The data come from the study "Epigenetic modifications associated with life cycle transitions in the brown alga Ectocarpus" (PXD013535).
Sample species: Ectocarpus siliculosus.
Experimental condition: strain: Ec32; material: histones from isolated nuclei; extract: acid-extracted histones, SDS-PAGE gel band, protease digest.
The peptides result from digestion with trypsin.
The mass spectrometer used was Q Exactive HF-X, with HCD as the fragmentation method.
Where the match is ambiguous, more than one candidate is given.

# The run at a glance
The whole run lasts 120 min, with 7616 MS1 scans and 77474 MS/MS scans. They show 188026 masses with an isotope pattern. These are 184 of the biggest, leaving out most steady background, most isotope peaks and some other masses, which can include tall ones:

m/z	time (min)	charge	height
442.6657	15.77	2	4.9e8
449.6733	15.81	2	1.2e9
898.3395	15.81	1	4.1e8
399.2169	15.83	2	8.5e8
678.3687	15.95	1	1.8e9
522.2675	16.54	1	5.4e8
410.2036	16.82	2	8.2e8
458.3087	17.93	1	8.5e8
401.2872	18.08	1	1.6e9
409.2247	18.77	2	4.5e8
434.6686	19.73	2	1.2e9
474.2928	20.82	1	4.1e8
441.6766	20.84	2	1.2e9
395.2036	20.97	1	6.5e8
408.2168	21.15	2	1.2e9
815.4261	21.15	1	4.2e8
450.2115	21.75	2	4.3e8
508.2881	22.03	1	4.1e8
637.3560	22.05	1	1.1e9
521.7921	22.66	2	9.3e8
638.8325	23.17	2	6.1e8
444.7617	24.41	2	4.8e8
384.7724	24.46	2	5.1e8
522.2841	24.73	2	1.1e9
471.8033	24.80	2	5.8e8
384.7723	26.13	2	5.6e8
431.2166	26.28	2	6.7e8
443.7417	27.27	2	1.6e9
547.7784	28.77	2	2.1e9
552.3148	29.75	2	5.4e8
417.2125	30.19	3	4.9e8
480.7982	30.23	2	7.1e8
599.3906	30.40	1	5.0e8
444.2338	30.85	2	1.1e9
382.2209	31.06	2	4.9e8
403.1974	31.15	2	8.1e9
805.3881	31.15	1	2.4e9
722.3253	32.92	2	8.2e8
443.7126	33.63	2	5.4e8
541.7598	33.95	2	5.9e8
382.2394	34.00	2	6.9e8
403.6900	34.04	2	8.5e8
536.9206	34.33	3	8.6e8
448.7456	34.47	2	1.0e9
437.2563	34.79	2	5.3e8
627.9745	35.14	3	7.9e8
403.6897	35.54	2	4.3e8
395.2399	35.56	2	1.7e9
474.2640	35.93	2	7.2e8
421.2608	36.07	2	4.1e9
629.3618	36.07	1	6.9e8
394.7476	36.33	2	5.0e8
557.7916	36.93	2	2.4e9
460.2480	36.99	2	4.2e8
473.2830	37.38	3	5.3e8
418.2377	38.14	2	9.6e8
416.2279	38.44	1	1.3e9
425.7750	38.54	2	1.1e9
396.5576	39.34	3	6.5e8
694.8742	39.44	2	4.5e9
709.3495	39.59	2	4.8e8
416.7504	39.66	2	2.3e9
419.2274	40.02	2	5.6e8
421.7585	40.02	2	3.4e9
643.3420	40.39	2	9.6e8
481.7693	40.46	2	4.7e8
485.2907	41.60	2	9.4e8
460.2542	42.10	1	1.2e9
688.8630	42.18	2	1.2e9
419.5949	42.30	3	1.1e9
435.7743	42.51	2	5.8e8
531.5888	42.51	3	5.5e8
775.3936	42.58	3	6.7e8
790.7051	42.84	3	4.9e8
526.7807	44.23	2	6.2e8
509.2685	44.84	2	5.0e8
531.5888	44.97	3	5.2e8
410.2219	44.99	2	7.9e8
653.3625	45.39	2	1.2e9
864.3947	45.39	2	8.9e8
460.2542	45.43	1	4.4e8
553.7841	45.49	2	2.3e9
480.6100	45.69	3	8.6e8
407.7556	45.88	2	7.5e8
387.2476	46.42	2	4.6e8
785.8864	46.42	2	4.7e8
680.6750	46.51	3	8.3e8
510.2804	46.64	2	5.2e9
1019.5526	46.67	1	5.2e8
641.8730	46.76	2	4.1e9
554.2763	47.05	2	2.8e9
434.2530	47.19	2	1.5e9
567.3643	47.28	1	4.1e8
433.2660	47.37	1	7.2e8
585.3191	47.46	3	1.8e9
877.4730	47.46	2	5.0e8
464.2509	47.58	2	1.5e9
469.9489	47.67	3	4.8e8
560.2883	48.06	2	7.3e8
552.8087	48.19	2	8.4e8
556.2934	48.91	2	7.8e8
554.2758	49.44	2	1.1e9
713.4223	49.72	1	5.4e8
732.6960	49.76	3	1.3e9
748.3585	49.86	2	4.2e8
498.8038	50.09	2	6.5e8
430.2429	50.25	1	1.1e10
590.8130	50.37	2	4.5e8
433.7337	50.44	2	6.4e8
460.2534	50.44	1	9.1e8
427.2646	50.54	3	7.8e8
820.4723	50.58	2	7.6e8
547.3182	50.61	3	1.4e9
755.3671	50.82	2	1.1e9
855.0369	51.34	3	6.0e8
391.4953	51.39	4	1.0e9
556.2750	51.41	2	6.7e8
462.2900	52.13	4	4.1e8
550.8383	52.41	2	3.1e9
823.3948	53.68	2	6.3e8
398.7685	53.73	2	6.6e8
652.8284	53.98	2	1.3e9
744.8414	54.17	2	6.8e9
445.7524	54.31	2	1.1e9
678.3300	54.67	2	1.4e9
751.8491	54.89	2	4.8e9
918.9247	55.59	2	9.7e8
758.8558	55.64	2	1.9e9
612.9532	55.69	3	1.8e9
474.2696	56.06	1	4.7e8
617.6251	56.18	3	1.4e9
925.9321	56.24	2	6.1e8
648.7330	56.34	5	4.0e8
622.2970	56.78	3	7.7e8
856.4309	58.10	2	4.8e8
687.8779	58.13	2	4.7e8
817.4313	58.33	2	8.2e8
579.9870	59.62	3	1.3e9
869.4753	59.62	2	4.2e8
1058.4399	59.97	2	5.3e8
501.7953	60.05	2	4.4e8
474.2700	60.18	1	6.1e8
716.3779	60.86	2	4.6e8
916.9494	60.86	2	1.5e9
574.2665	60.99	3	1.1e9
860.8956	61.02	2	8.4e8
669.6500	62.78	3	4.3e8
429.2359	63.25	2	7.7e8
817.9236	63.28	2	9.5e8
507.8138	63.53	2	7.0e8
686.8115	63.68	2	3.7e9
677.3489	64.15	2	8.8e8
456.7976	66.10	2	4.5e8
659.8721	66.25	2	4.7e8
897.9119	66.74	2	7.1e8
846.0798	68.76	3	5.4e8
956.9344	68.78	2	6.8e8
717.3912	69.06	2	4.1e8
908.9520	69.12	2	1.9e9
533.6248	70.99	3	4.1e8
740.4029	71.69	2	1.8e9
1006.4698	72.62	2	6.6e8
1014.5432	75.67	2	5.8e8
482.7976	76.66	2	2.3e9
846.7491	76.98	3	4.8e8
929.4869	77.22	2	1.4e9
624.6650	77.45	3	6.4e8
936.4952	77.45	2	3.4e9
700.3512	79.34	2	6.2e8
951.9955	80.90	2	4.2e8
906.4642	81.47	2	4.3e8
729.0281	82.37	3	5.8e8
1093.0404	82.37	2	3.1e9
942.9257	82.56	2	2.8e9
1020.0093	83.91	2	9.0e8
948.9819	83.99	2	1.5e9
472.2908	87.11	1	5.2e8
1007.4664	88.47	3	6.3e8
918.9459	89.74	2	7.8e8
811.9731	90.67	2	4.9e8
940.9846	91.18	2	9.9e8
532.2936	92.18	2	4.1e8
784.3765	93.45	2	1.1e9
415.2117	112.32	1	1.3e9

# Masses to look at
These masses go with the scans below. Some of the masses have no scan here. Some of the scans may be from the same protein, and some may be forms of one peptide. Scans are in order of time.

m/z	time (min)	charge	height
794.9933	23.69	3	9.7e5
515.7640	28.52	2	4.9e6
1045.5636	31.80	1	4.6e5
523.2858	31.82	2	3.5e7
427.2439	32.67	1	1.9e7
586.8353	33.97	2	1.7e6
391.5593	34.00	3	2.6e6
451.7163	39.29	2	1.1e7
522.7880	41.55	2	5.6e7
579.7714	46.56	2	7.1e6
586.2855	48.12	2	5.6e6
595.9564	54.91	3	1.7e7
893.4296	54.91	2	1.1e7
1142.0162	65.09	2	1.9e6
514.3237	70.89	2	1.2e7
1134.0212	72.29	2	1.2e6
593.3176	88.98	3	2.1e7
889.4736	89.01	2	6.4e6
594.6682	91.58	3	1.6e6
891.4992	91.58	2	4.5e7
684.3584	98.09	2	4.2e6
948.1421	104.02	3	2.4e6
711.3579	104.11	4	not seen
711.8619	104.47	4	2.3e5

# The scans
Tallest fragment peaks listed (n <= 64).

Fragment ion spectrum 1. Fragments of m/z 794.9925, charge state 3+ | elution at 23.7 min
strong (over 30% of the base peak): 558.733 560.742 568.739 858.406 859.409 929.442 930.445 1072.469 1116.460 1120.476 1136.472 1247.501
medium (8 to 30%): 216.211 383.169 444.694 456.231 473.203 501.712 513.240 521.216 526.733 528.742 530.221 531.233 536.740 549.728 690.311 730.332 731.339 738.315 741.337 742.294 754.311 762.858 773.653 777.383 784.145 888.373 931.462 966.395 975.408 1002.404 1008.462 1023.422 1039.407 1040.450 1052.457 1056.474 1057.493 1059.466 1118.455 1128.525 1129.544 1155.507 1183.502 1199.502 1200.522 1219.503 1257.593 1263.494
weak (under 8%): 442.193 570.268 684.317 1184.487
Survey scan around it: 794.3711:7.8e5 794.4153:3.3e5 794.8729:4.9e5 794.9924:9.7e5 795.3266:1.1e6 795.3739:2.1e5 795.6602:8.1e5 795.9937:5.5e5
Ranking:
1) RGGGQGGGGGM(+15.99)GGGGMPGGGNPM(+31.99)DMTK (outside chance, 20%)
2) RGGGQGGGGGM(+15.99)GGGGMPGGGNPMDM(+31.99)TK (outside chance, 20%)
3) something unlisted (uncertain, 60%)
From: FtsH protease (FTSH, D8LBE1), if the peptide is right
Marked peaks under the best match:
- int. PGGGN, 383.169
- b(11)++, 444.694
- b(5), 456.231
- b(12)++, 473.203
- b(13)++, 501.712
- b(14)-H2O++, 521.216
- b(14)++, 530.221
- b(15)-H2O++, 549.728
- b(15)++, 558.733
- y(11)++, 568.739
- b(7), 570.268
- b(9), 684.317
- b(10), 741.337
- y(6), 754.311
- b(11), 888.373
- b(15)-CH4SO, 1052.457
- b(15), 1116.460
- y(11)-H2O, 1118.455
- y(11), 1136.472
- b(16)-CH4SO, 1183.502
- a(16), 1219.503
- b(16), 1247.501

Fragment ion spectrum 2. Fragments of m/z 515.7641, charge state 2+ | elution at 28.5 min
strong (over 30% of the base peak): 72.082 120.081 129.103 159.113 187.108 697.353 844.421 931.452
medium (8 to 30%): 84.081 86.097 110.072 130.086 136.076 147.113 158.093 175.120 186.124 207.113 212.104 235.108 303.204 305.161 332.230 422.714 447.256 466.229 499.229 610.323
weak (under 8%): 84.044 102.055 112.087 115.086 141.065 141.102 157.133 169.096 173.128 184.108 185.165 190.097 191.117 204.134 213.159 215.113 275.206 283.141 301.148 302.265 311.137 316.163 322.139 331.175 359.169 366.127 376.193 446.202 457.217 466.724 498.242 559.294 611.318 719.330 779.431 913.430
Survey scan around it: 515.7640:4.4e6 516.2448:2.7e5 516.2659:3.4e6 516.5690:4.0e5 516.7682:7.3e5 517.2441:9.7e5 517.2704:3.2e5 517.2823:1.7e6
Ranking:
1) VSFSYDGKK (secure, 99%)
From: FtsH protease (FTSH, D8LBE1)
Marked peaks:
- Imm-V, 72.082
- Imm-K-NH3, 84.081
- Imm-F, 120.081
- y(1)-H2O, 129.103
- y(1)-NH3, 130.086
- Imm-Y, 136.076
- y(1), 147.113
- a(2), 159.113
- b(2)-H2O, 169.096
- int. GK, 186.124
- b(2), 187.108
- int. SF-CO, 207.113
- int. SF, 235.108
- y(2), 275.206
- int. DGK, 301.148
- b(3)-H2O, 316.163
- int. SFS, 322.139
- y(3), 332.230
- y(7)++, 422.714
- y(4), 447.256
- y(8)++, 466.229
- y(5), 610.323
- y(6), 697.353
- y(7), 844.421
- y(8), 931.452

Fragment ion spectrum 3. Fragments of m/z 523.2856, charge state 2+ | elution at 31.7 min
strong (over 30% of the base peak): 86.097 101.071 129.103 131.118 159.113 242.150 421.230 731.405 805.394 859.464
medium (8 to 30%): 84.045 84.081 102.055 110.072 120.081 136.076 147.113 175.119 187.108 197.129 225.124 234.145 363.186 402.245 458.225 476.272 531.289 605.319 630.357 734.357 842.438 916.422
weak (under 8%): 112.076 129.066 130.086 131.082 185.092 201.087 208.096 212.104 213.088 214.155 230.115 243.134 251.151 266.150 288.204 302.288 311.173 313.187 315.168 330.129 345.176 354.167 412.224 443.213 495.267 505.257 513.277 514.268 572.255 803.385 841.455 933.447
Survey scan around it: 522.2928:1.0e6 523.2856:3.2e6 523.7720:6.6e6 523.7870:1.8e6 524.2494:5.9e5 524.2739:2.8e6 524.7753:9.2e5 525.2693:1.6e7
Ranking:
1) SVQTVENIR (secure, 99%)
From: FtsH protease (FTSH, D8LBE1)
Marked peaks:
- Imm-E-H2O, 84.045
- Imm-L/I, 86.097
- Imm-Q, 101.071
- Imm-E, 102.055
- a(2), 159.113
- y(1), 175.119
- b(2), 187.108
- int. QT-H2O, 212.104
- int. QT, 230.115
- y(4)++, 266.150
- y(2), 288.204
- b(3), 315.168
- y(3), 402.245
- y(7)-H2O++, 421.230
- int. QTVE, 458.225
- y(4)-H2O, 513.277
- y(4)-NH3, 514.268
- y(4), 531.289
- y(5), 630.357
- y(6), 731.405
- y(7)-H2O, 841.455
- y(7)-NH3, 842.438
- y(7), 859.464
Further peaks fit a co-eluting peptide: LQAEELESK/2 at m/z 523.77, with y(1) 147.113, y(2) 234.145, b(2) 242.150, b(3) 313.187, y(3) 363.186, y(4) 476.272, y(5) 605.319, y(6) 734.357, y(7) 805.394, y(8) 933.447

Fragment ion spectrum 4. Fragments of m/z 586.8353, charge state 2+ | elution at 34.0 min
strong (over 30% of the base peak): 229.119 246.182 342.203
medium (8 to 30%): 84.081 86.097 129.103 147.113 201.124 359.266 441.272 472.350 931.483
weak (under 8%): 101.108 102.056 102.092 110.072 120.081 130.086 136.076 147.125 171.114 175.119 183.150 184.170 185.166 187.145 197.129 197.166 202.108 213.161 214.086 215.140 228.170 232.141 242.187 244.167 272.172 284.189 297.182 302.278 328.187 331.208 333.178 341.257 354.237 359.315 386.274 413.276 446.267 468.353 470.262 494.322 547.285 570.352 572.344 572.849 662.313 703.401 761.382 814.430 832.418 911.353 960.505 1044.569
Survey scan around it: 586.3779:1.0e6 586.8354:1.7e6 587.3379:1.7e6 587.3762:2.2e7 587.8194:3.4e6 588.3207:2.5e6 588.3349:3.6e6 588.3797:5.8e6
Ranking:
1) KLVAVDTDGVR (probable, 90%)
From: FtsH protease (FTSH, D8LBE1)
Marked peaks:
- Imm-K-NH3, 84.081
- Imm-L/I, 86.097
- a(1), 101.108
- y(1), 175.119
- b(2), 242.187
- y(3), 331.208
- b(3), 341.257
- y(5), 547.285
- y(6), 662.313
- y(7), 761.382
- y(8), 832.418
- y(9), 931.483
- y(10), 1044.569

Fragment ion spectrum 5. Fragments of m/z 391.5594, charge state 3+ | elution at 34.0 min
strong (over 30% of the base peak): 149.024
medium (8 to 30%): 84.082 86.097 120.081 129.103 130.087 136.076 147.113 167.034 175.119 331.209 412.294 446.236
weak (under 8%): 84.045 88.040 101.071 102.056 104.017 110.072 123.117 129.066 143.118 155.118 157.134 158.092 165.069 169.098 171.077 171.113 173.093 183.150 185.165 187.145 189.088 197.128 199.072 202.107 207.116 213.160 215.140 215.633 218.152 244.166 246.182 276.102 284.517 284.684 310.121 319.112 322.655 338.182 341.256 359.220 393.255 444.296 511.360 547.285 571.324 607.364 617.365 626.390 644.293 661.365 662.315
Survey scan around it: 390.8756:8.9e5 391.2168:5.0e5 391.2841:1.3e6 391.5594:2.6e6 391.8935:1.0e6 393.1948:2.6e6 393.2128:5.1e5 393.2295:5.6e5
Same neutral mass as scan 4, at another charge and at about the same time. The peaks in common include that scan's b(3), y(1), y(3), y(5) and y(6).
Ranking:
1) KLVAVDTDGVR (secure, 99%)
From: FtsH protease (FTSH, D8LBE1)
Marked peaks:
- Imm-K-NH3, 84.082
- Imm-L/I, 86.097
- Imm-D, 88.040
- y(1)-NH3, 158.092
- y(1), 175.119
- y(6)-H2O++, 322.655
- y(3), 331.209
- b(3), 341.256
- b(4), 412.294
- y(4), 446.236
- b(5), 511.360
- y(5), 547.285
- b(6), 626.390
- y(6), 662.315

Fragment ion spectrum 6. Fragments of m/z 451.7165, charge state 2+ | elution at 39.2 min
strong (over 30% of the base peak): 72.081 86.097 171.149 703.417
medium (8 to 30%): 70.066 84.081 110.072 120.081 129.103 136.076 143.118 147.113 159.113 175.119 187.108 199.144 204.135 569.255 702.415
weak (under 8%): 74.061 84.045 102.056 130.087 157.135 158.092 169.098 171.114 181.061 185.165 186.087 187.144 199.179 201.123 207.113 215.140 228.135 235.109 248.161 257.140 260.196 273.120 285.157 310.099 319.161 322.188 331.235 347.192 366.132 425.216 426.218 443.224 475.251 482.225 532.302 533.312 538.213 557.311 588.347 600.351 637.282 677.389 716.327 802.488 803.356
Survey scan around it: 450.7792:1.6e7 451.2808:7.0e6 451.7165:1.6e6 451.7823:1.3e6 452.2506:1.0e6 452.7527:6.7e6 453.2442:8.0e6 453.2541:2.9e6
Against scan 2, the neutral mass is about 128.10 Da lighter. The peaks in common include that scan's b(2) and y(1). Moved by the same mass: that scan's y(3) to 204.135 (y(2) here), y(4) to 319.161 (y(3) here), y(5) to 482.225 (y(4) here), y(6) to 569.255 (y(5) here), y(7) to 716.327 (y(6) here).
Ranking:
1) VSFSYDGK (secure, 99%)
From: FtsH protease (FTSH, D8LBE1)
Marked peaks:
- Imm-V, 72.081
- Imm-K-NH3, 84.081
- Imm-F, 120.081
- y(1)-H2O, 129.103
- y(1)-NH3, 130.087
- Imm-Y, 136.076
- y(1), 147.113
- a(2), 159.113
- b(2)-H2O, 169.098
- b(2), 187.108
- y(2), 204.135
- y(3), 319.161
- int. SYD, 366.132
- y(4), 482.225
- y(5), 569.255
- y(6), 716.327
- y(7), 803.356

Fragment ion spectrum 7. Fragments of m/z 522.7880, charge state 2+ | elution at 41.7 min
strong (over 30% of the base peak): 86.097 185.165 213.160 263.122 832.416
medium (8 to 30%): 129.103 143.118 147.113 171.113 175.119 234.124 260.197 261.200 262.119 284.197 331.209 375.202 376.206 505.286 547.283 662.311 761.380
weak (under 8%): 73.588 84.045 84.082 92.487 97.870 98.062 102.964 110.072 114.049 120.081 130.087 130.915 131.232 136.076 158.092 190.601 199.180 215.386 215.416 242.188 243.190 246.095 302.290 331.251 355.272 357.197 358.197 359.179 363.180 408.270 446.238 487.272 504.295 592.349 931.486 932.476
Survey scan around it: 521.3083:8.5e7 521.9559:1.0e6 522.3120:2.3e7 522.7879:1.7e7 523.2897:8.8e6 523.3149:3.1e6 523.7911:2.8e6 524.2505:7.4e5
Compared with scan 4, the neutral mass is about 128.09 Da lighter. The peaks in common include that scan's y(1), y(3), y(5), y(6), y(7), y(8) and y(9). Moved by the same mass: that scan's b(3) to 213.160 (b(2) here).
Ranking:
1) LVAVDTDGVR (secure, 99%)
From: FtsH protease (FTSH, D8LBE1)
Marked peaks:
- Imm-L/I, 86.097
- int. VA-CO, 143.118
- y(1)-NH3, 158.092
- int. VA, 171.113
- y(1), 175.119
- a(2), 185.165
- b(2), 213.160
- b(3), 284.197
- y(3), 331.209
- y(4), 446.238
- y(5), 547.283
- y(6), 662.311
- y(7), 761.380
- y(8), 832.416
- y(9), 931.486

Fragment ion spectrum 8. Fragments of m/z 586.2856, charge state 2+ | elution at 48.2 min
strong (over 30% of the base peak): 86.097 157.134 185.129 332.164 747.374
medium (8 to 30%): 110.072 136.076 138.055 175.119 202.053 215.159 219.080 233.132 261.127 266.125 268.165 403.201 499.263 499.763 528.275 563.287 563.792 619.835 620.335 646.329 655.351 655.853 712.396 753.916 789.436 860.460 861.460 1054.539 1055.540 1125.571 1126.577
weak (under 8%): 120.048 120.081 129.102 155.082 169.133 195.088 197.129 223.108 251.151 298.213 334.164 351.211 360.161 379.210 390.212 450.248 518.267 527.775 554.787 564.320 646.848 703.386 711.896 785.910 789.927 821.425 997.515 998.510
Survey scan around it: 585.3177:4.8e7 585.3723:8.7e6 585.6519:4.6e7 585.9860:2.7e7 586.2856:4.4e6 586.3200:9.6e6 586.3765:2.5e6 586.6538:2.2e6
Ranking:
1) YSDFVNAVEK (uncertain, 60%)
2) something unlisted (uncertain, 40%)
From: FtsH protease (FTSH, D8LBE1), if the peptide is right
Marked peaks:
- Imm-F, 120.081
- y(1)-H2O, 129.102
- Imm-Y, 136.076
- a(2), 223.108
Further peaks fit a co-eluting peptide: IAM(+15.99)LAIAGHLTQQNTR/3 at m/z 585.32, with y(1) 175.119, b(2) 185.129, b(3) 332.164, y(3) 390.212, y(4) 518.267, y(5) 646.329, y(6) 747.374, y(7) 860.460, y(8) 997.515, y(9) 1054.539, y(10) 1125.571

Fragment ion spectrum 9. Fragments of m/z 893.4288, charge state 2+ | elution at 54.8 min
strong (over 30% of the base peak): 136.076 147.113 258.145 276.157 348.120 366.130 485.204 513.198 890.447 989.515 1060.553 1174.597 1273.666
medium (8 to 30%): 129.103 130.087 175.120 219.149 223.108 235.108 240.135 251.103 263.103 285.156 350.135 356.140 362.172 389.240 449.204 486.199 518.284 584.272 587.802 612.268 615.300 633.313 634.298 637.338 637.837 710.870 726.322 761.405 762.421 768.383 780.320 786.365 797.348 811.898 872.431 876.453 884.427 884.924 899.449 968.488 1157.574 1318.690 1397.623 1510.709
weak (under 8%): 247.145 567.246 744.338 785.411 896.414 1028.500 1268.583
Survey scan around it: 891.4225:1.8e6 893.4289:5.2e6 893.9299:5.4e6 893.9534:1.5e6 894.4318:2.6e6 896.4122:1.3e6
Ranking:
1) YSDFVNAVEKDEIEK (secure, 99%)
From: FtsH protease (FTSH, D8LBE1)
Marked peaks:
- y(1)-H2O, 129.103
- y(1)-NH3, 130.087
- Imm-Y, 136.076
- y(1), 147.113
- int. FV-CO, 219.149
- a(2), 223.108
- int. DF-CO, 235.108
- int. FV, 247.145
- b(2), 251.103
- y(2)-H2O, 258.145
- int. DF, 263.103
- y(2), 276.157
- int. VNA, 285.156
- b(3)-H2O, 348.120
- int. SDF, 350.135
- int. DFV, 362.172
- b(3), 366.130
- y(3), 389.240
- int. SDFV, 449.204
- a(4), 485.204
- b(4), 513.198
- y(4), 518.284
- a(5), 584.272
- y(10)++, 587.802
- b(5), 612.268
- y(5)-H2O, 615.300
- y(5), 633.313
- y(11)++, 637.338
- y(11)++ M+1, 637.837
- y(12)++, 710.870
- y(6), 761.405
- y(13)++, 768.383
- b(7)-NH3, 780.320
- b(7), 797.348
- y(14)++, 811.898
- y(7)-H2O, 872.431
- p-H2O++, 884.427
- p-NH3++, 884.924
- y(7), 890.447
- b(8), 896.414
- y(8), 989.515
- y(9), 1060.553
- y(10)-NH3, 1157.574
- y(10), 1174.597
- b(11), 1268.583
- y(11), 1273.666
- b(12), 1397.623
- b(13), 1510.709

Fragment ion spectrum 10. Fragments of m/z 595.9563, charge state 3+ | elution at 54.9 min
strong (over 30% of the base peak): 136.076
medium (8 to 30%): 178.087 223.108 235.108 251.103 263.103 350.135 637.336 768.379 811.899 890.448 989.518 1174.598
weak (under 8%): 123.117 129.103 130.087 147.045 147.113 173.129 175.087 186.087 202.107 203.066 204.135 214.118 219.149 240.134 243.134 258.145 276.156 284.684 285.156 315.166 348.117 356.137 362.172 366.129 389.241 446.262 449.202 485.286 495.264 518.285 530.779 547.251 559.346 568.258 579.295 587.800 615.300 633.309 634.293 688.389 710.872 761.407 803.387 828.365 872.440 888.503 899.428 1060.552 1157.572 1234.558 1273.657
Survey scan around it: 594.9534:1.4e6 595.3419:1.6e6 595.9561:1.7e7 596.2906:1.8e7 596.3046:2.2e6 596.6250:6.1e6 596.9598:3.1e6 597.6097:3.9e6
The same neutral mass as scan 9, at another charge and at about the same time. Shared peaks include that scan's y(9), y(10), y(10)++, y(11), y(11)++, y(12)++, y(13)++ and y(14)++.
Ranking:
1) YSDFVNAVEKDEIEK (secure, 99%)
From: FtsH protease (FTSH, D8LBE1)
Marked peaks:
- y(1)-H2O, 129.103
- y(1)-NH3, 130.087
- Imm-Y, 136.076
- y(1), 147.113
- int. NA, 186.087
- int. SD, 203.066
- int. VN, 214.118
- a(2), 223.108
- int. DF-CO, 235.108
- int. EI, 243.134
- b(2), 251.103
- y(2)-H2O, 258.145
- int. DF, 263.103
- y(2), 276.156
- int. VNA, 285.156
- b(3)-H2O, 348.117
- int. SDF, 350.135
- int. DFV, 362.172
- b(3), 366.129
- y(3), 389.241
- int. SDFV, 449.202
- y(8)++, 495.264
- y(4), 518.285
- y(9)++, 530.779
- y(10)-NH3++, 579.295
- y(10)++, 587.800
- y(5)-H2O, 615.300
- y(5), 633.309
- y(11)++, 637.336
- y(12)++, 710.872
- y(6), 761.407
- y(13)++, 768.379
- y(14)-NH3++, 803.387
- y(14)++, 811.899
- y(7)-H2O, 872.440
- y(7), 890.448
- y(8), 989.518
- y(9), 1060.552
- y(10)-NH3, 1157.572
- y(10), 1174.598
- y(11), 1273.657

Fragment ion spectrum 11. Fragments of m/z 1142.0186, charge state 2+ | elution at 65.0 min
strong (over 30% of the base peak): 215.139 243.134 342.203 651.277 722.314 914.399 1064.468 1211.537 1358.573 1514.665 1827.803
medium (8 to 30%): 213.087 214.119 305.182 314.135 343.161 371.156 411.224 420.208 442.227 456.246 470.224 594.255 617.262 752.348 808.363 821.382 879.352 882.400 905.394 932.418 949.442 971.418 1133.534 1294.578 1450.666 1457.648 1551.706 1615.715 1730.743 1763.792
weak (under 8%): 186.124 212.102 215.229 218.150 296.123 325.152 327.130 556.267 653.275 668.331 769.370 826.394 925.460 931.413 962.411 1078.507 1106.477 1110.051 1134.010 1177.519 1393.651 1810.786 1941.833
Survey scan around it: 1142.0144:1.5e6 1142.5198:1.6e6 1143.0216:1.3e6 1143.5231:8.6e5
Ranking:
1) LEVNPDTGVM(+15.99)FDQVAGC(+71.04)DSAK (probable, 90%)
From: FtsH protease (FTSH, D8LBE1)
Marked peaks:
- int. VN-CO, 186.124
- int. NP, 212.102
- int. PD, 213.087
- int. VN, 214.119
- a(2), 215.139
- y(2), 218.150
- b(2), 243.134
- int. PDT-H2O, 296.123
- y(3), 305.182
- int. PDT, 314.135
- int. EVN-H2O, 325.152
- int. NPD, 327.130
- b(3), 342.203
- int. EVN, 343.161
- int. PDTG, 371.156
- y(4), 420.208
- b(4), 456.246
- int. PDTGV, 470.224
- y(5), 594.255
- int. PDTGVM(+15.99), 617.262
- y(6), 651.277
- b(6), 668.331
- y(7), 722.314
- b(7)-NH3, 752.348
- b(7), 769.370
- y(15)++, 808.363
- y(8), 821.382
- b(8), 826.394
- y(17)-CH4SO++, 882.400
- y(17)-H2O++, 905.394
- y(17)++, 914.399
- b(9), 925.460
- y(9)-NH3, 932.418
- y(9), 949.442
- y(18)-H2O++, 962.411
- y(18)++, 971.418
- y(10), 1064.468
- y(11), 1211.537
- y(12)-CH4SO, 1294.578
- y(12), 1358.573
- y(13)-CH4SO, 1393.651
- y(14)-CH4SO, 1450.666
- y(13), 1457.648
- y(14), 1514.665
- y(15)-CH4SO, 1551.706
- y(15), 1615.715
- y(16), 1730.743
- y(17)-CH4SO, 1763.792
- y(17), 1827.803
- y(18), 1941.833

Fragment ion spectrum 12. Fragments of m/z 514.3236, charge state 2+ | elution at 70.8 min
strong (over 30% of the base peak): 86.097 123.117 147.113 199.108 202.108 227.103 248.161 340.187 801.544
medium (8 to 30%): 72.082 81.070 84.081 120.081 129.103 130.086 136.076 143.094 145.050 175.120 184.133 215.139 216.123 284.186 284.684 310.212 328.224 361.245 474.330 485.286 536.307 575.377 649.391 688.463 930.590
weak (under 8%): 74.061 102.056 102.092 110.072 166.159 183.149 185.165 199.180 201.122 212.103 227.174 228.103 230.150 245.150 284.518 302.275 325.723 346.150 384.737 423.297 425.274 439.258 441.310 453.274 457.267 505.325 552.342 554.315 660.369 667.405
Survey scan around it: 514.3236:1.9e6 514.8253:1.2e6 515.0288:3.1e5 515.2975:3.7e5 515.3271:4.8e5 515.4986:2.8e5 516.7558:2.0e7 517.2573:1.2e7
Ranking:
1) PELLTILTK (secure, 99%)
From: FtsH protease (FTSH, D8LBE1)
Marked peaks:
- Imm-T, 74.061
- Imm-K-NH3, 84.081
- Imm-L/I, 86.097
- Imm-E, 102.056
- y(1)-H2O, 129.103
- y(1)-NH3, 130.086
- y(1), 147.113
- a(2), 199.108
- int. LL-CO, 199.180
- int. LT, 215.139
- b(2), 227.103
- int. LL, 227.174
- y(2)-H2O, 230.150
- y(2), 248.161
- int. LLT-H2O, 310.212
- int. LLT, 328.224
- b(3), 340.187
- y(3), 361.245
- a(4), 425.274
- int. LLTI, 441.310
- b(4), 453.274
- int. ELLT, 457.267
- y(4), 474.330
- b(5)-H2O, 536.307
- b(5), 554.315
- y(5), 575.377
- b(6)-H2O, 649.391
- b(6), 667.405
- y(6), 688.463
- y(7), 801.544
- y(8), 930.590

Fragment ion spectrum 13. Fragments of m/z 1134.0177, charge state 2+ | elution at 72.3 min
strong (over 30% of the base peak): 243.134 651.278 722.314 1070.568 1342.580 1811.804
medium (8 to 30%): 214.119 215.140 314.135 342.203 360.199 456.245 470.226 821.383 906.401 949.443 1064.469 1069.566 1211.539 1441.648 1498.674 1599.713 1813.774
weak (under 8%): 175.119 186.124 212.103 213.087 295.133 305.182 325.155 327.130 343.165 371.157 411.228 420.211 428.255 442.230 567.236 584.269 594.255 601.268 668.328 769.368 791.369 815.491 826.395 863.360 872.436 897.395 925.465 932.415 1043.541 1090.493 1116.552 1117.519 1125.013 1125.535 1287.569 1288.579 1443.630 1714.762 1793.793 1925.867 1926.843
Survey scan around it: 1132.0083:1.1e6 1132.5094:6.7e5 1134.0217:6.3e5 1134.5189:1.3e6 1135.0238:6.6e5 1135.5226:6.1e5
Against scan 11, the neutral mass is about 16.00 Da lighter. The peaks in common include that scan's y(4), y(5), y(6), y(7), y(8), y(9), y(10) and y(11). Shifted by that mass: that scan's y(12) to 1342.580, y(13) to 1441.648, y(14) to 1498.674, y(15) to 1599.713, y(17) to 1811.804.
Ranking:
1) LEVNPDTGVMFDQVAGC(+71.04)DSAK (probable, 90%)
From: FtsH protease (FTSH, D8LBE1)
Marked peaks:
- int. VN-CO, 186.124
- int. NP, 212.103
- int. PD, 213.087
- int. VN, 214.119
- a(2), 215.140
- b(2), 243.134
- y(3), 305.182
- int. PDT, 314.135
- int. NPD, 327.130
- b(3), 342.203
- int. PDTG, 371.157
- y(4), 420.211
- b(4), 456.245
- int. PDTGV, 470.226
- y(5), 594.255
- int. PDTGVM, 601.268
- y(6), 651.278
- b(6), 668.328
- y(7), 722.314
- b(7), 769.368
- y(8), 821.383
- b(8), 826.395
- y(17)-H2O++, 897.395
- y(17)++, 906.401
- b(9), 925.465
- y(9)-NH3, 932.415
- y(9), 949.443
- y(10), 1064.469
- p-H2O++, 1125.013
- y(11), 1211.539
- y(12), 1342.580
- y(13), 1441.648
- y(14), 1498.674
- y(15), 1599.713
- y(17)-H2O, 1793.793
- y(17), 1811.804

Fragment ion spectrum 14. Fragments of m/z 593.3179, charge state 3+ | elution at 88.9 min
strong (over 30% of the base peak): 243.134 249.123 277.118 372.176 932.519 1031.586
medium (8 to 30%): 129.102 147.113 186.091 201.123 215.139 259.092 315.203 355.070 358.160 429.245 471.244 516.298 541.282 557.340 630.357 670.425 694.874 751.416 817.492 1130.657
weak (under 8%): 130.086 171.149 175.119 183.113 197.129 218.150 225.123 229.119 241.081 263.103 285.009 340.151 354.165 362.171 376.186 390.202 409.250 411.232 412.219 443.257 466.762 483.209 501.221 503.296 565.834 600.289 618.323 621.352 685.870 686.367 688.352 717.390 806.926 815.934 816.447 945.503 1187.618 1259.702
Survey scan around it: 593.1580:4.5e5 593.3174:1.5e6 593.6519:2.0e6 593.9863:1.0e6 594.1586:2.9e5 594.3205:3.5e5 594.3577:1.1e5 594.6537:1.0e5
Ranking:
1) FELEEVVDFLKNPAK (secure, 99%)
From: FtsH protease (FTSH, D8LBE1)
Marked peaks:
- y(1)-H2O, 129.102
- y(1)-NH3, 130.086
- y(1), 147.113
- y(2)-NH3, 201.123
- int. EL-CO, 215.139
- y(2), 218.150
- int. EL-H2O, 225.123
- int. EV, 229.119
- int. EE-H2O, 241.081
- int. EL, 243.134
- a(2), 249.123
- int. EE, 259.092
- int. DF, 263.103
- b(2), 277.118
- y(3), 315.203
- int. EEV-H2O, 340.151
- int. ELE-H2O, 354.165
- int. EEV, 358.160
- int. VDF, 362.171
- int. ELE, 372.176
- int. DFL, 376.186
- b(3), 390.202
- y(7)++, 409.250
- y(4)-H2O, 411.232
- y(4)-NH3, 412.219
- y(4), 429.245
- y(8)++, 466.762
- int. LEEV, 471.244
- int. ELEE, 501.221
- int. FLKN, 503.296
- y(9)++, 516.298
- y(5), 557.340
- y(10)++, 565.834
- y(11)-H2O++, 621.352
- y(11)++, 630.357
- y(6), 670.425
- y(12)-H2O++, 685.870
- y(12)-NH3++, 686.367
- y(12)++, 694.874
- y(13)++, 751.416
- y(14)-H2O++, 806.926
- y(14)++, 815.934
- y(7), 817.492
- y(8), 932.519
- y(9), 1031.586
- y(10), 1130.657
- y(11), 1259.702

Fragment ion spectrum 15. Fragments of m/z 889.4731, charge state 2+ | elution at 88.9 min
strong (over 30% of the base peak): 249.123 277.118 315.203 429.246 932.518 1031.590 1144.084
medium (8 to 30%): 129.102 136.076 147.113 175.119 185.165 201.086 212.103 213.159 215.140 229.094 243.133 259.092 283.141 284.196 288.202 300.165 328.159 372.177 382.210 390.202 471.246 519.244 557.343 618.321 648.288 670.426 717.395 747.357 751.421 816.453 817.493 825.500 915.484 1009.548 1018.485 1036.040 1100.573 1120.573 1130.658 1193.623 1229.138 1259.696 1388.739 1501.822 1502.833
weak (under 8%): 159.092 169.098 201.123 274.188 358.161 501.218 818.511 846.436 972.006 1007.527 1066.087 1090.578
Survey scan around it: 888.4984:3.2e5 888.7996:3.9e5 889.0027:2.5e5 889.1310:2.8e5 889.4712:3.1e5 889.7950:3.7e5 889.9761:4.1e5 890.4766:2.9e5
Same neutral mass as scan 14, at another charge and at about the same time. The peaks in common include scan 14's y(5), y(6), y(7), y(8), y(9), y(10), y(11) and y(13)++.
Ranking:
1) FELEEVVDFLKNPAK (secure, 99%)
From: FtsH protease (FTSH, D8LBE1)
Marked peaks:
- y(1)-H2O, 129.102
- y(1), 147.113
- int. PA, 169.098
- y(2)-NH3, 201.123
- int. NP, 212.103
- int. EL-CO, 215.140
- int. EL, 243.133
- a(2), 249.123
- int. EE, 259.092
- b(2), 277.118
- int. NPA, 283.141
- y(3), 315.203
- int. EEV, 358.161
- int. ELE, 372.177
- b(3), 390.202
- y(4), 429.246
- int. LEEV, 471.246
- int. ELEE, 501.218
- b(4), 519.244
- y(5), 557.343
- b(5), 648.288
- y(6), 670.426
- b(6), 747.357
- y(13)++, 751.421
- y(7), 817.493
- y(8), 932.518
- y(9), 1031.590
- y(10), 1130.658
- y(11), 1259.696
- y(12), 1388.739
- y(13), 1501.822
- y(13) M+1, 1502.833

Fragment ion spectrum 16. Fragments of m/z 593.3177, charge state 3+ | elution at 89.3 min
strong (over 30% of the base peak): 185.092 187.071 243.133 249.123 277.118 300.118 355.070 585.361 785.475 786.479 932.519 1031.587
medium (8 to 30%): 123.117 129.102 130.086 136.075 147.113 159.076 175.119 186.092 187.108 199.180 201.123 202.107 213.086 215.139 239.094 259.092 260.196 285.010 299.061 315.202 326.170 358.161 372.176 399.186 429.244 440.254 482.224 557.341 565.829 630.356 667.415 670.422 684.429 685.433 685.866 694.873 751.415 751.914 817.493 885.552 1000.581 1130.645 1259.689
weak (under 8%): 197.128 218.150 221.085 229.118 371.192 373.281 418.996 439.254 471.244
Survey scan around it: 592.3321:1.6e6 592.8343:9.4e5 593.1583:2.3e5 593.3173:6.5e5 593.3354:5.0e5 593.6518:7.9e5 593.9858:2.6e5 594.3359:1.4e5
The same neutral mass as scan 15, at another charge and at about the same time. Shared peaks include that scan's y(5), y(6), y(7), y(8), y(9), y(10), y(11) and y(13)++.
Ranking:
1) FELEEVVDFLKNPAK (secure, 99%)
From: FtsH protease (FTSH, D8LBE1)
Marked peaks:
- y(1)-H2O, 129.102
- y(1)-NH3, 130.086
- y(1), 147.113
- y(2)-NH3, 201.123
- y(2), 218.150
- a(2), 249.123
- b(2), 277.118
- y(3), 315.202
- int. EEV, 358.161
- int. ELE, 372.176
- y(4), 429.244
- int. LEEV, 471.244
- y(5), 557.341
- y(10)++, 565.829
- y(11)++, 630.356
- y(6), 670.422
- y(12)-H2O++, 685.866
- y(12)++, 694.873
- y(13)++, 751.415
- y(13)++ M+1, 751.914
- y(7), 817.493
- y(8), 932.519
- y(9), 1031.587
- y(10), 1130.645
- y(11), 1259.689

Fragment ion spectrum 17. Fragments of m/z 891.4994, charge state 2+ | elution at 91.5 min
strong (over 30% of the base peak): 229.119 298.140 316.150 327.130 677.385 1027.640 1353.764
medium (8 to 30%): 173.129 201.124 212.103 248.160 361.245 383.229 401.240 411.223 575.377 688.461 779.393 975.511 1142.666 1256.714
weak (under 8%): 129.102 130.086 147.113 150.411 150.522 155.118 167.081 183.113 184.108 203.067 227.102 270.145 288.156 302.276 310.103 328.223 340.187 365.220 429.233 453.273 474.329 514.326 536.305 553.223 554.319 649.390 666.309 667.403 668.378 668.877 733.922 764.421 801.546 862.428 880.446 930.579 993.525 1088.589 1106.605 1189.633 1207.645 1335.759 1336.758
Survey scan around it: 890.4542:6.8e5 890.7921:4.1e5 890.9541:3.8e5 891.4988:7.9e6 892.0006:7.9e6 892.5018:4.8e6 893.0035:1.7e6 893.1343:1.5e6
Against scan 12, this peptide measures about 754.35 Da heavier. Recurring here: that scan's y(1), y(2), y(3), y(4), y(5), y(6), y(7) and y(8).
Ranking:
1) LDSIPNDPELLTILTK (secure, 99%)
From: FtsH protease (FTSH, D8LBE1)
Marked peaks:
- y(1)-H2O, 129.102
- y(1)-NH3, 130.086
- y(1), 147.113
- int. PN-CO, 184.108
- a(2), 201.124
- int. DS, 203.067
- int. PN, 212.103
- int. PE, 227.102
- b(2), 229.119
- y(2), 248.160
- a(3), 288.156
- b(3)-H2O, 298.140
- b(3), 316.150
- int. PND, 327.130
- int. LLT, 328.223
- int. PEL, 340.187
- y(3), 361.245
- a(4), 401.240
- b(4)-H2O, 411.223
- b(4), 429.233
- int. PELL, 453.273
- y(4), 474.329
- y(9)++, 514.326
- int. PNDPE, 553.223
- int. PELLT, 554.319
- y(5), 575.377
- int. PNDPEL, 666.309
- int. PELLTI, 667.403
- y(12)-H2O++, 668.378
- y(12)-NH3++, 668.877
- y(12)++, 677.385
- y(6), 688.461
- y(13)++, 733.922
- y(7), 801.546
- y(8), 930.579
- y(9), 1027.640
- y(10), 1142.666
- y(11), 1256.714
- y(12)-H2O, 1335.759
- y(12)-H2O M+1, 1336.758
- y(12), 1353.764

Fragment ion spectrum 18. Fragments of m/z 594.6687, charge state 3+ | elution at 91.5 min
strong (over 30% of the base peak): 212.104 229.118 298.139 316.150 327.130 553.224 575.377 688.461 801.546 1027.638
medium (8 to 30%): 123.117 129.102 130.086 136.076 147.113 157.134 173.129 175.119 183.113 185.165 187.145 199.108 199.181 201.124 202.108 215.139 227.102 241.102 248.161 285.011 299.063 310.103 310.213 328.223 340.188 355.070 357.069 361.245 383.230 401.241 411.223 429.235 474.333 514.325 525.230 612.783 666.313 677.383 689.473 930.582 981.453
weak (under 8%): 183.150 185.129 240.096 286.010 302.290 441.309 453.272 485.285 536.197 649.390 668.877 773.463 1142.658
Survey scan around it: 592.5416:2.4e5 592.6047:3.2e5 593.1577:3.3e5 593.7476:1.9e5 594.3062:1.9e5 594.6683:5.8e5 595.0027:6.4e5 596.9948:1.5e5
Same neutral mass as scan 17, at another charge and at about the same time. The peaks in common include that scan's y(5), y(6), y(7), y(8), y(9), y(9)++, y(10) and y(12)++.
Ranking:
1) LDSIPNDPELLTILTK (secure, 99%)
From: FtsH protease (FTSH, D8LBE1)
Marked peaks:
- y(1)-H2O, 129.102
- y(1)-NH3, 130.086
- y(1), 147.113
- int. LT-CO, 187.145
- int. PE-CO, 199.108
- a(2), 201.124
- int. PN, 212.104
- int. LT, 215.139
- int. PE, 227.102
- b(2), 229.118
- y(2), 248.161
- b(3)-H2O, 298.139
- int. LLT-H2O, 310.213
- b(3), 316.150
- int. PND, 327.130
- int. LLT, 328.223
- int. PEL, 340.188
- y(3), 361.245
- a(4), 401.241
- b(4)-H2O, 411.223
- b(4), 429.235
- int. LLTI, 441.309
- int. PELL, 453.272
- y(4), 474.333
- y(9)++, 514.325
- int. PNDPE, 553.224
- y(5), 575.377
- int. PNDPEL, 666.313
- y(12)-NH3++, 668.877
- y(12)++, 677.383
- y(6), 688.461
- y(7), 801.546
- y(8), 930.582
- b(9), 981.453
- y(9), 1027.638
- y(10), 1142.658

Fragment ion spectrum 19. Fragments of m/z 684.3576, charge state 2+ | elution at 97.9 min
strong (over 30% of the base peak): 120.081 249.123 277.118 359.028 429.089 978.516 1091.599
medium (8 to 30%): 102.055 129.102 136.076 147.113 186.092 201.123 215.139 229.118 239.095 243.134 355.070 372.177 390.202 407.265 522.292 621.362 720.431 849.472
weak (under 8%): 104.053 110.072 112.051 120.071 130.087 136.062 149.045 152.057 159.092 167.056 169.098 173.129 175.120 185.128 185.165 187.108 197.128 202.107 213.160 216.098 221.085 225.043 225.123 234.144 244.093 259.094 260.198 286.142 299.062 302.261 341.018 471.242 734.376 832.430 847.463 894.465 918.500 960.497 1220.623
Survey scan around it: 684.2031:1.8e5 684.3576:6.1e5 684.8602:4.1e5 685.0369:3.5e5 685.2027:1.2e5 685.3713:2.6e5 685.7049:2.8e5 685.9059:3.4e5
Against scan 16, this peptide measures about 410.23 Da lighter. The peaks in common include that scan's b(2) and y(1). Moved by the same mass: that scan's y(6) to 260.198 (y(2) here), y(7) to 407.265 (y(3) here), y(8) to 522.292 (y(4) here), y(9) to 621.362 (y(5) here), y(10) to 720.431 (y(6) here).
Ranking:
1) FELEEVVDFLK (secure, 99%)
From: FtsH protease (FTSH, D8LBE1)
Marked peaks:
- Imm-E, 102.055
- Imm-F, 120.081
- y(1)-H2O, 129.102
- y(1)-NH3, 130.087
- y(1), 147.113
- int. EV-CO, 201.123
- int. EL-CO, 215.139
- int. EL-H2O, 225.123
- int. EV, 229.118
- int. EL, 243.134
- a(2), 249.123
- int. EE, 259.094
- y(2), 260.198
- b(2), 277.118
- int. ELE, 372.177
- b(3), 390.202
- y(3), 407.265
- int. LEEV, 471.242
- y(4), 522.292
- y(5), 621.362
- y(6), 720.431
- y(7), 849.472
- y(8)-H2O, 960.497
- y(8), 978.516
- y(9), 1091.599

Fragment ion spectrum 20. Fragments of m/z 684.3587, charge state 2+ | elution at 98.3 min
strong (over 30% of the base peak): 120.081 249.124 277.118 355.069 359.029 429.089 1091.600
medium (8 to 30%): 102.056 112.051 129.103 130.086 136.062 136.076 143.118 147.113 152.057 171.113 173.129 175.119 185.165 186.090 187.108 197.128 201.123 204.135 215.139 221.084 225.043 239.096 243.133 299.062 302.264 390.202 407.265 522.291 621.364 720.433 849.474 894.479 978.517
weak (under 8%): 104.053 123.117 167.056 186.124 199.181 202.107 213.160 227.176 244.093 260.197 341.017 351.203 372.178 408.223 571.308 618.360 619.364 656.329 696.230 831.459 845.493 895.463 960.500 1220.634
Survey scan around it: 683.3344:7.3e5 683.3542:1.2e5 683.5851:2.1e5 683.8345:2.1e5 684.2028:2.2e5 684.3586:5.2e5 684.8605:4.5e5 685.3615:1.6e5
The same precursor as scan 19 and at about the same time. Recurring here: scan 19's y(2), y(3), y(4), y(5), y(6), y(7), y(8) and y(9).
Ranking:
1) FELEEVVDFLK (secure, 99%)
From: FtsH protease (FTSH, D8LBE1)
Marked peaks:
- Imm-E, 102.056
- Imm-F, 120.081
- y(1)-H2O, 129.103
- y(1)-NH3, 130.086
- y(1), 147.113
- int. EL-CO, 215.139
- int. EL, 243.133
- a(2), 249.124
- y(2), 260.197
- b(2), 277.118
- int. ELE, 372.178
- b(3), 390.202
- y(3), 407.265
- y(4), 522.291
- y(5), 621.364
- y(6), 720.433
- y(7)-H2O, 831.459
- y(7), 849.474
- y(8)-H2O, 960.500
- y(8), 978.517
- y(9), 1091.600
- y(10), 1220.634

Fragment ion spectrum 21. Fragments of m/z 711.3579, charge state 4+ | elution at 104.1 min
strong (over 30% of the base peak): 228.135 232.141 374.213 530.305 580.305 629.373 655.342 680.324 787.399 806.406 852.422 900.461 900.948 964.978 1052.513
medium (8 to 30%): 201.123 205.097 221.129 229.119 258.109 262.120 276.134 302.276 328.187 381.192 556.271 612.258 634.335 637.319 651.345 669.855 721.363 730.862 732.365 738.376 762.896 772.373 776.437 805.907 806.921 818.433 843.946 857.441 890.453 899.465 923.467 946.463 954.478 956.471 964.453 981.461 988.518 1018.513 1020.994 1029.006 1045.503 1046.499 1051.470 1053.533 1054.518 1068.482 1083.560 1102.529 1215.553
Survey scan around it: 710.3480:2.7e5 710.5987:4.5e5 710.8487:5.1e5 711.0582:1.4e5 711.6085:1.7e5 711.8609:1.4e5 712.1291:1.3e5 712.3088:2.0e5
Ranking:
1) AVAGEAGVPFIATSGSEFVEM(+15.99)FVGVGAAR (probable, 90%)
From: FtsH protease (FTSH, D8LBE1)
Marked peaks:
- int. VAG, 228.135
- int. AGE, 258.109
- y(4), 374.213
- y(6), 530.305
- b(7), 556.271
- y(7), 629.373
- b(8)-H2O, 637.319
- b(8), 655.342
- y(8), 776.437
- b(10), 899.465
- y(9), 923.467
- y(10)-CH4SO, 988.518
- y(10), 1052.513

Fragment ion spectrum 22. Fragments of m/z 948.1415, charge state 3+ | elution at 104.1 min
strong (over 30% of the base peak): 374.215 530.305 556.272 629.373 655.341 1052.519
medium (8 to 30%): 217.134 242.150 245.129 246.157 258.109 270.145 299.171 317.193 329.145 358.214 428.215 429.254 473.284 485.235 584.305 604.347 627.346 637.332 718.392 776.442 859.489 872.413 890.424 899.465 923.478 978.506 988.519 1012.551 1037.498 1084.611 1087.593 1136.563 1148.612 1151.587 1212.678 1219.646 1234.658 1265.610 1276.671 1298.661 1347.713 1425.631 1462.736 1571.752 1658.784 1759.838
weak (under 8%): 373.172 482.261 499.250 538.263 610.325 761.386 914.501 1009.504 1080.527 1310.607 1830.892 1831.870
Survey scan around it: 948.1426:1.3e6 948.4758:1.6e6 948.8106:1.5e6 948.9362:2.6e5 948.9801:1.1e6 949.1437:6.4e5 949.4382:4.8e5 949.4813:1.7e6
The same neutral mass as scan 21, at another charge and at about the same time. Shared peaks include that scan's b(8), b(10), y(4), y(6), y(7), y(8), y(9) and y(10).
Ranking:
1) AVAGEAGVPFIATSGSEFVEM(+15.99)FVGVGAAR (secure, 99%)
From: FtsH protease (FTSH, D8LBE1)
Marked peaks:
- int. PF-CO, 217.134
- b(3), 242.150
- int. PF, 245.129
- y(2), 246.157
- int. AGE, 258.109
- b(4), 299.171
- y(3), 317.193
- int. AGEA, 329.145
- int. PFI, 358.214
- y(4), 374.215
- b(5), 428.215
- y(5), 473.284
- b(6), 499.250
- y(6), 530.305
- b(7)-H2O, 538.263
- b(7), 556.272
- a(8), 627.346
- y(7), 629.373
- b(8)-H2O, 637.332
- b(8), 655.341
- y(8), 776.442
- b(10), 899.465
- y(9), 923.478
- y(10)-CH4SO, 988.519
- b(11), 1012.551
- y(20)-NH3++, 1037.498
- y(10), 1052.519
- y(11)-CH4SO, 1087.593
- y(11), 1151.587
- y(12)-CH4SO, 1234.658
- y(12), 1298.661
- y(15), 1571.752
- y(16), 1658.784
- y(17), 1759.838
Further peaks fit a co-eluting peptide: SSIFDAGAGIM(+15.99)LNPNFVK/2 at m/z 948.98, with y(5) 604.347, y(6) 718.392, y(8) 978.506, y(10) 1148.612, y(11) 1219.646, y(12) 1276.671, y(13) 1347.713, y(14) 1462.736

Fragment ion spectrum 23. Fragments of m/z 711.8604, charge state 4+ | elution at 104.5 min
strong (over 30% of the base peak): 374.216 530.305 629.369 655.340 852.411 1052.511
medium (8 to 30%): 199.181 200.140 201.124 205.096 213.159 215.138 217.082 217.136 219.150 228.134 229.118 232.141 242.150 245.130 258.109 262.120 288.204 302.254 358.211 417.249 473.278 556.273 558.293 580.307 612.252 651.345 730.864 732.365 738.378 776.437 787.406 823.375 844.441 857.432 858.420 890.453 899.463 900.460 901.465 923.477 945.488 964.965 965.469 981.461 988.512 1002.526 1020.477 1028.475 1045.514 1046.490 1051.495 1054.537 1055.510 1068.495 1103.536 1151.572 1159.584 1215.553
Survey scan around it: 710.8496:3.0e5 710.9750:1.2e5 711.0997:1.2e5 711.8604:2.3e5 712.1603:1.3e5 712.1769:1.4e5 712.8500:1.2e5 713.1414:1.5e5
Ranking:
1) AVAGEAGVPFIATSGSEFVEM(+15.99)FVGVGAAR as its M+2 isotope (probable, 90%)
From: FtsH protease (FTSH, D8LBE1)
Marked peaks:
- int. VAG, 228.134
- b(3), 242.150
- int. AGE, 258.109
- int. PFI, 358.211
- y(4), 374.216
- y(5), 473.278
- y(6), 530.305
- b(7), 556.273
- y(7), 629.369
- b(8), 655.340
- y(8), 776.437
- b(10), 899.463
- b(10) M+1, 900.460
- b(10) M+2, 901.465
- y(9), 923.477
- y(10), 1052.511
- y(11), 1151.572

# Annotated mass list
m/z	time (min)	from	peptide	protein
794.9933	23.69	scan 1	RGGGQGGGGGM(+15.99)GGGGMPGGGNPM(+31.99)DMTK (only a guess)	FTSH, if the peptide is right
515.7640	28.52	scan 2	VSFSYDGKK	FTSH
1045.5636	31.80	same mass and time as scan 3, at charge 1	SVQTVENIR	FTSH
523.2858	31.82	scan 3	SVQTVENIR	FTSH
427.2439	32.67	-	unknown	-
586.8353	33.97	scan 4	KLVAVDTDGVR	FTSH
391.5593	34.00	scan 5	KLVAVDTDGVR	FTSH
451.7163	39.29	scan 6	VSFSYDGK	FTSH
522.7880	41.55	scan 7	LVAVDTDGVR	FTSH
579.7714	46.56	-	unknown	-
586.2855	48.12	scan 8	YSDFVNAVEK (uncertain)	FTSH, if the peptide is right
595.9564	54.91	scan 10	YSDFVNAVEKDEIEK	FTSH
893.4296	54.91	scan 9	YSDFVNAVEKDEIEK	FTSH
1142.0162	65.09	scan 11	LEVNPDTGVM(+15.99)FDQVAGC(+71.04)DSAK	FTSH
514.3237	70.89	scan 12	PELLTILTK	FTSH
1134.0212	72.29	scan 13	LEVNPDTGVMFDQVAGC(+71.04)DSAK	FTSH
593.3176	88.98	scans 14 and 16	FELEEVVDFLKNPAK	FTSH
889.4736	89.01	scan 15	FELEEVVDFLKNPAK	FTSH
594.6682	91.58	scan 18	LDSIPNDPELLTILTK	FTSH
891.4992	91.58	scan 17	LDSIPNDPELLTILTK	FTSH
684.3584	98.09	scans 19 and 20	FELEEVVDFLK	FTSH
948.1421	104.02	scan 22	AVAGEAGVPFIATSGSEFVEM(+15.99)FVGVGAAR	FTSH
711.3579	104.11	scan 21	AVAGEAGVPFIATSGSEFVEM(+15.99)FVGVGAAR	FTSH
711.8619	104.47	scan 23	AVAGEAGVPFIATSGSEFVEM(+15.99)FVGVGAAR as its M+2 isotope	FTSH

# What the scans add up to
- Scans 2, 3, 4, 5, 6, 7, 9, 10, 11, 12, 13, 14, 15, 16, 17, 18, 19, 20, 21, 22 and 23: 12 peptides of FtsH protease (FTSH, D8LBE1). These scans cover residues 122-164, 167-182, 255-290 and 318-346 of its 738 residues. Scans 1 and 8 may belong here too.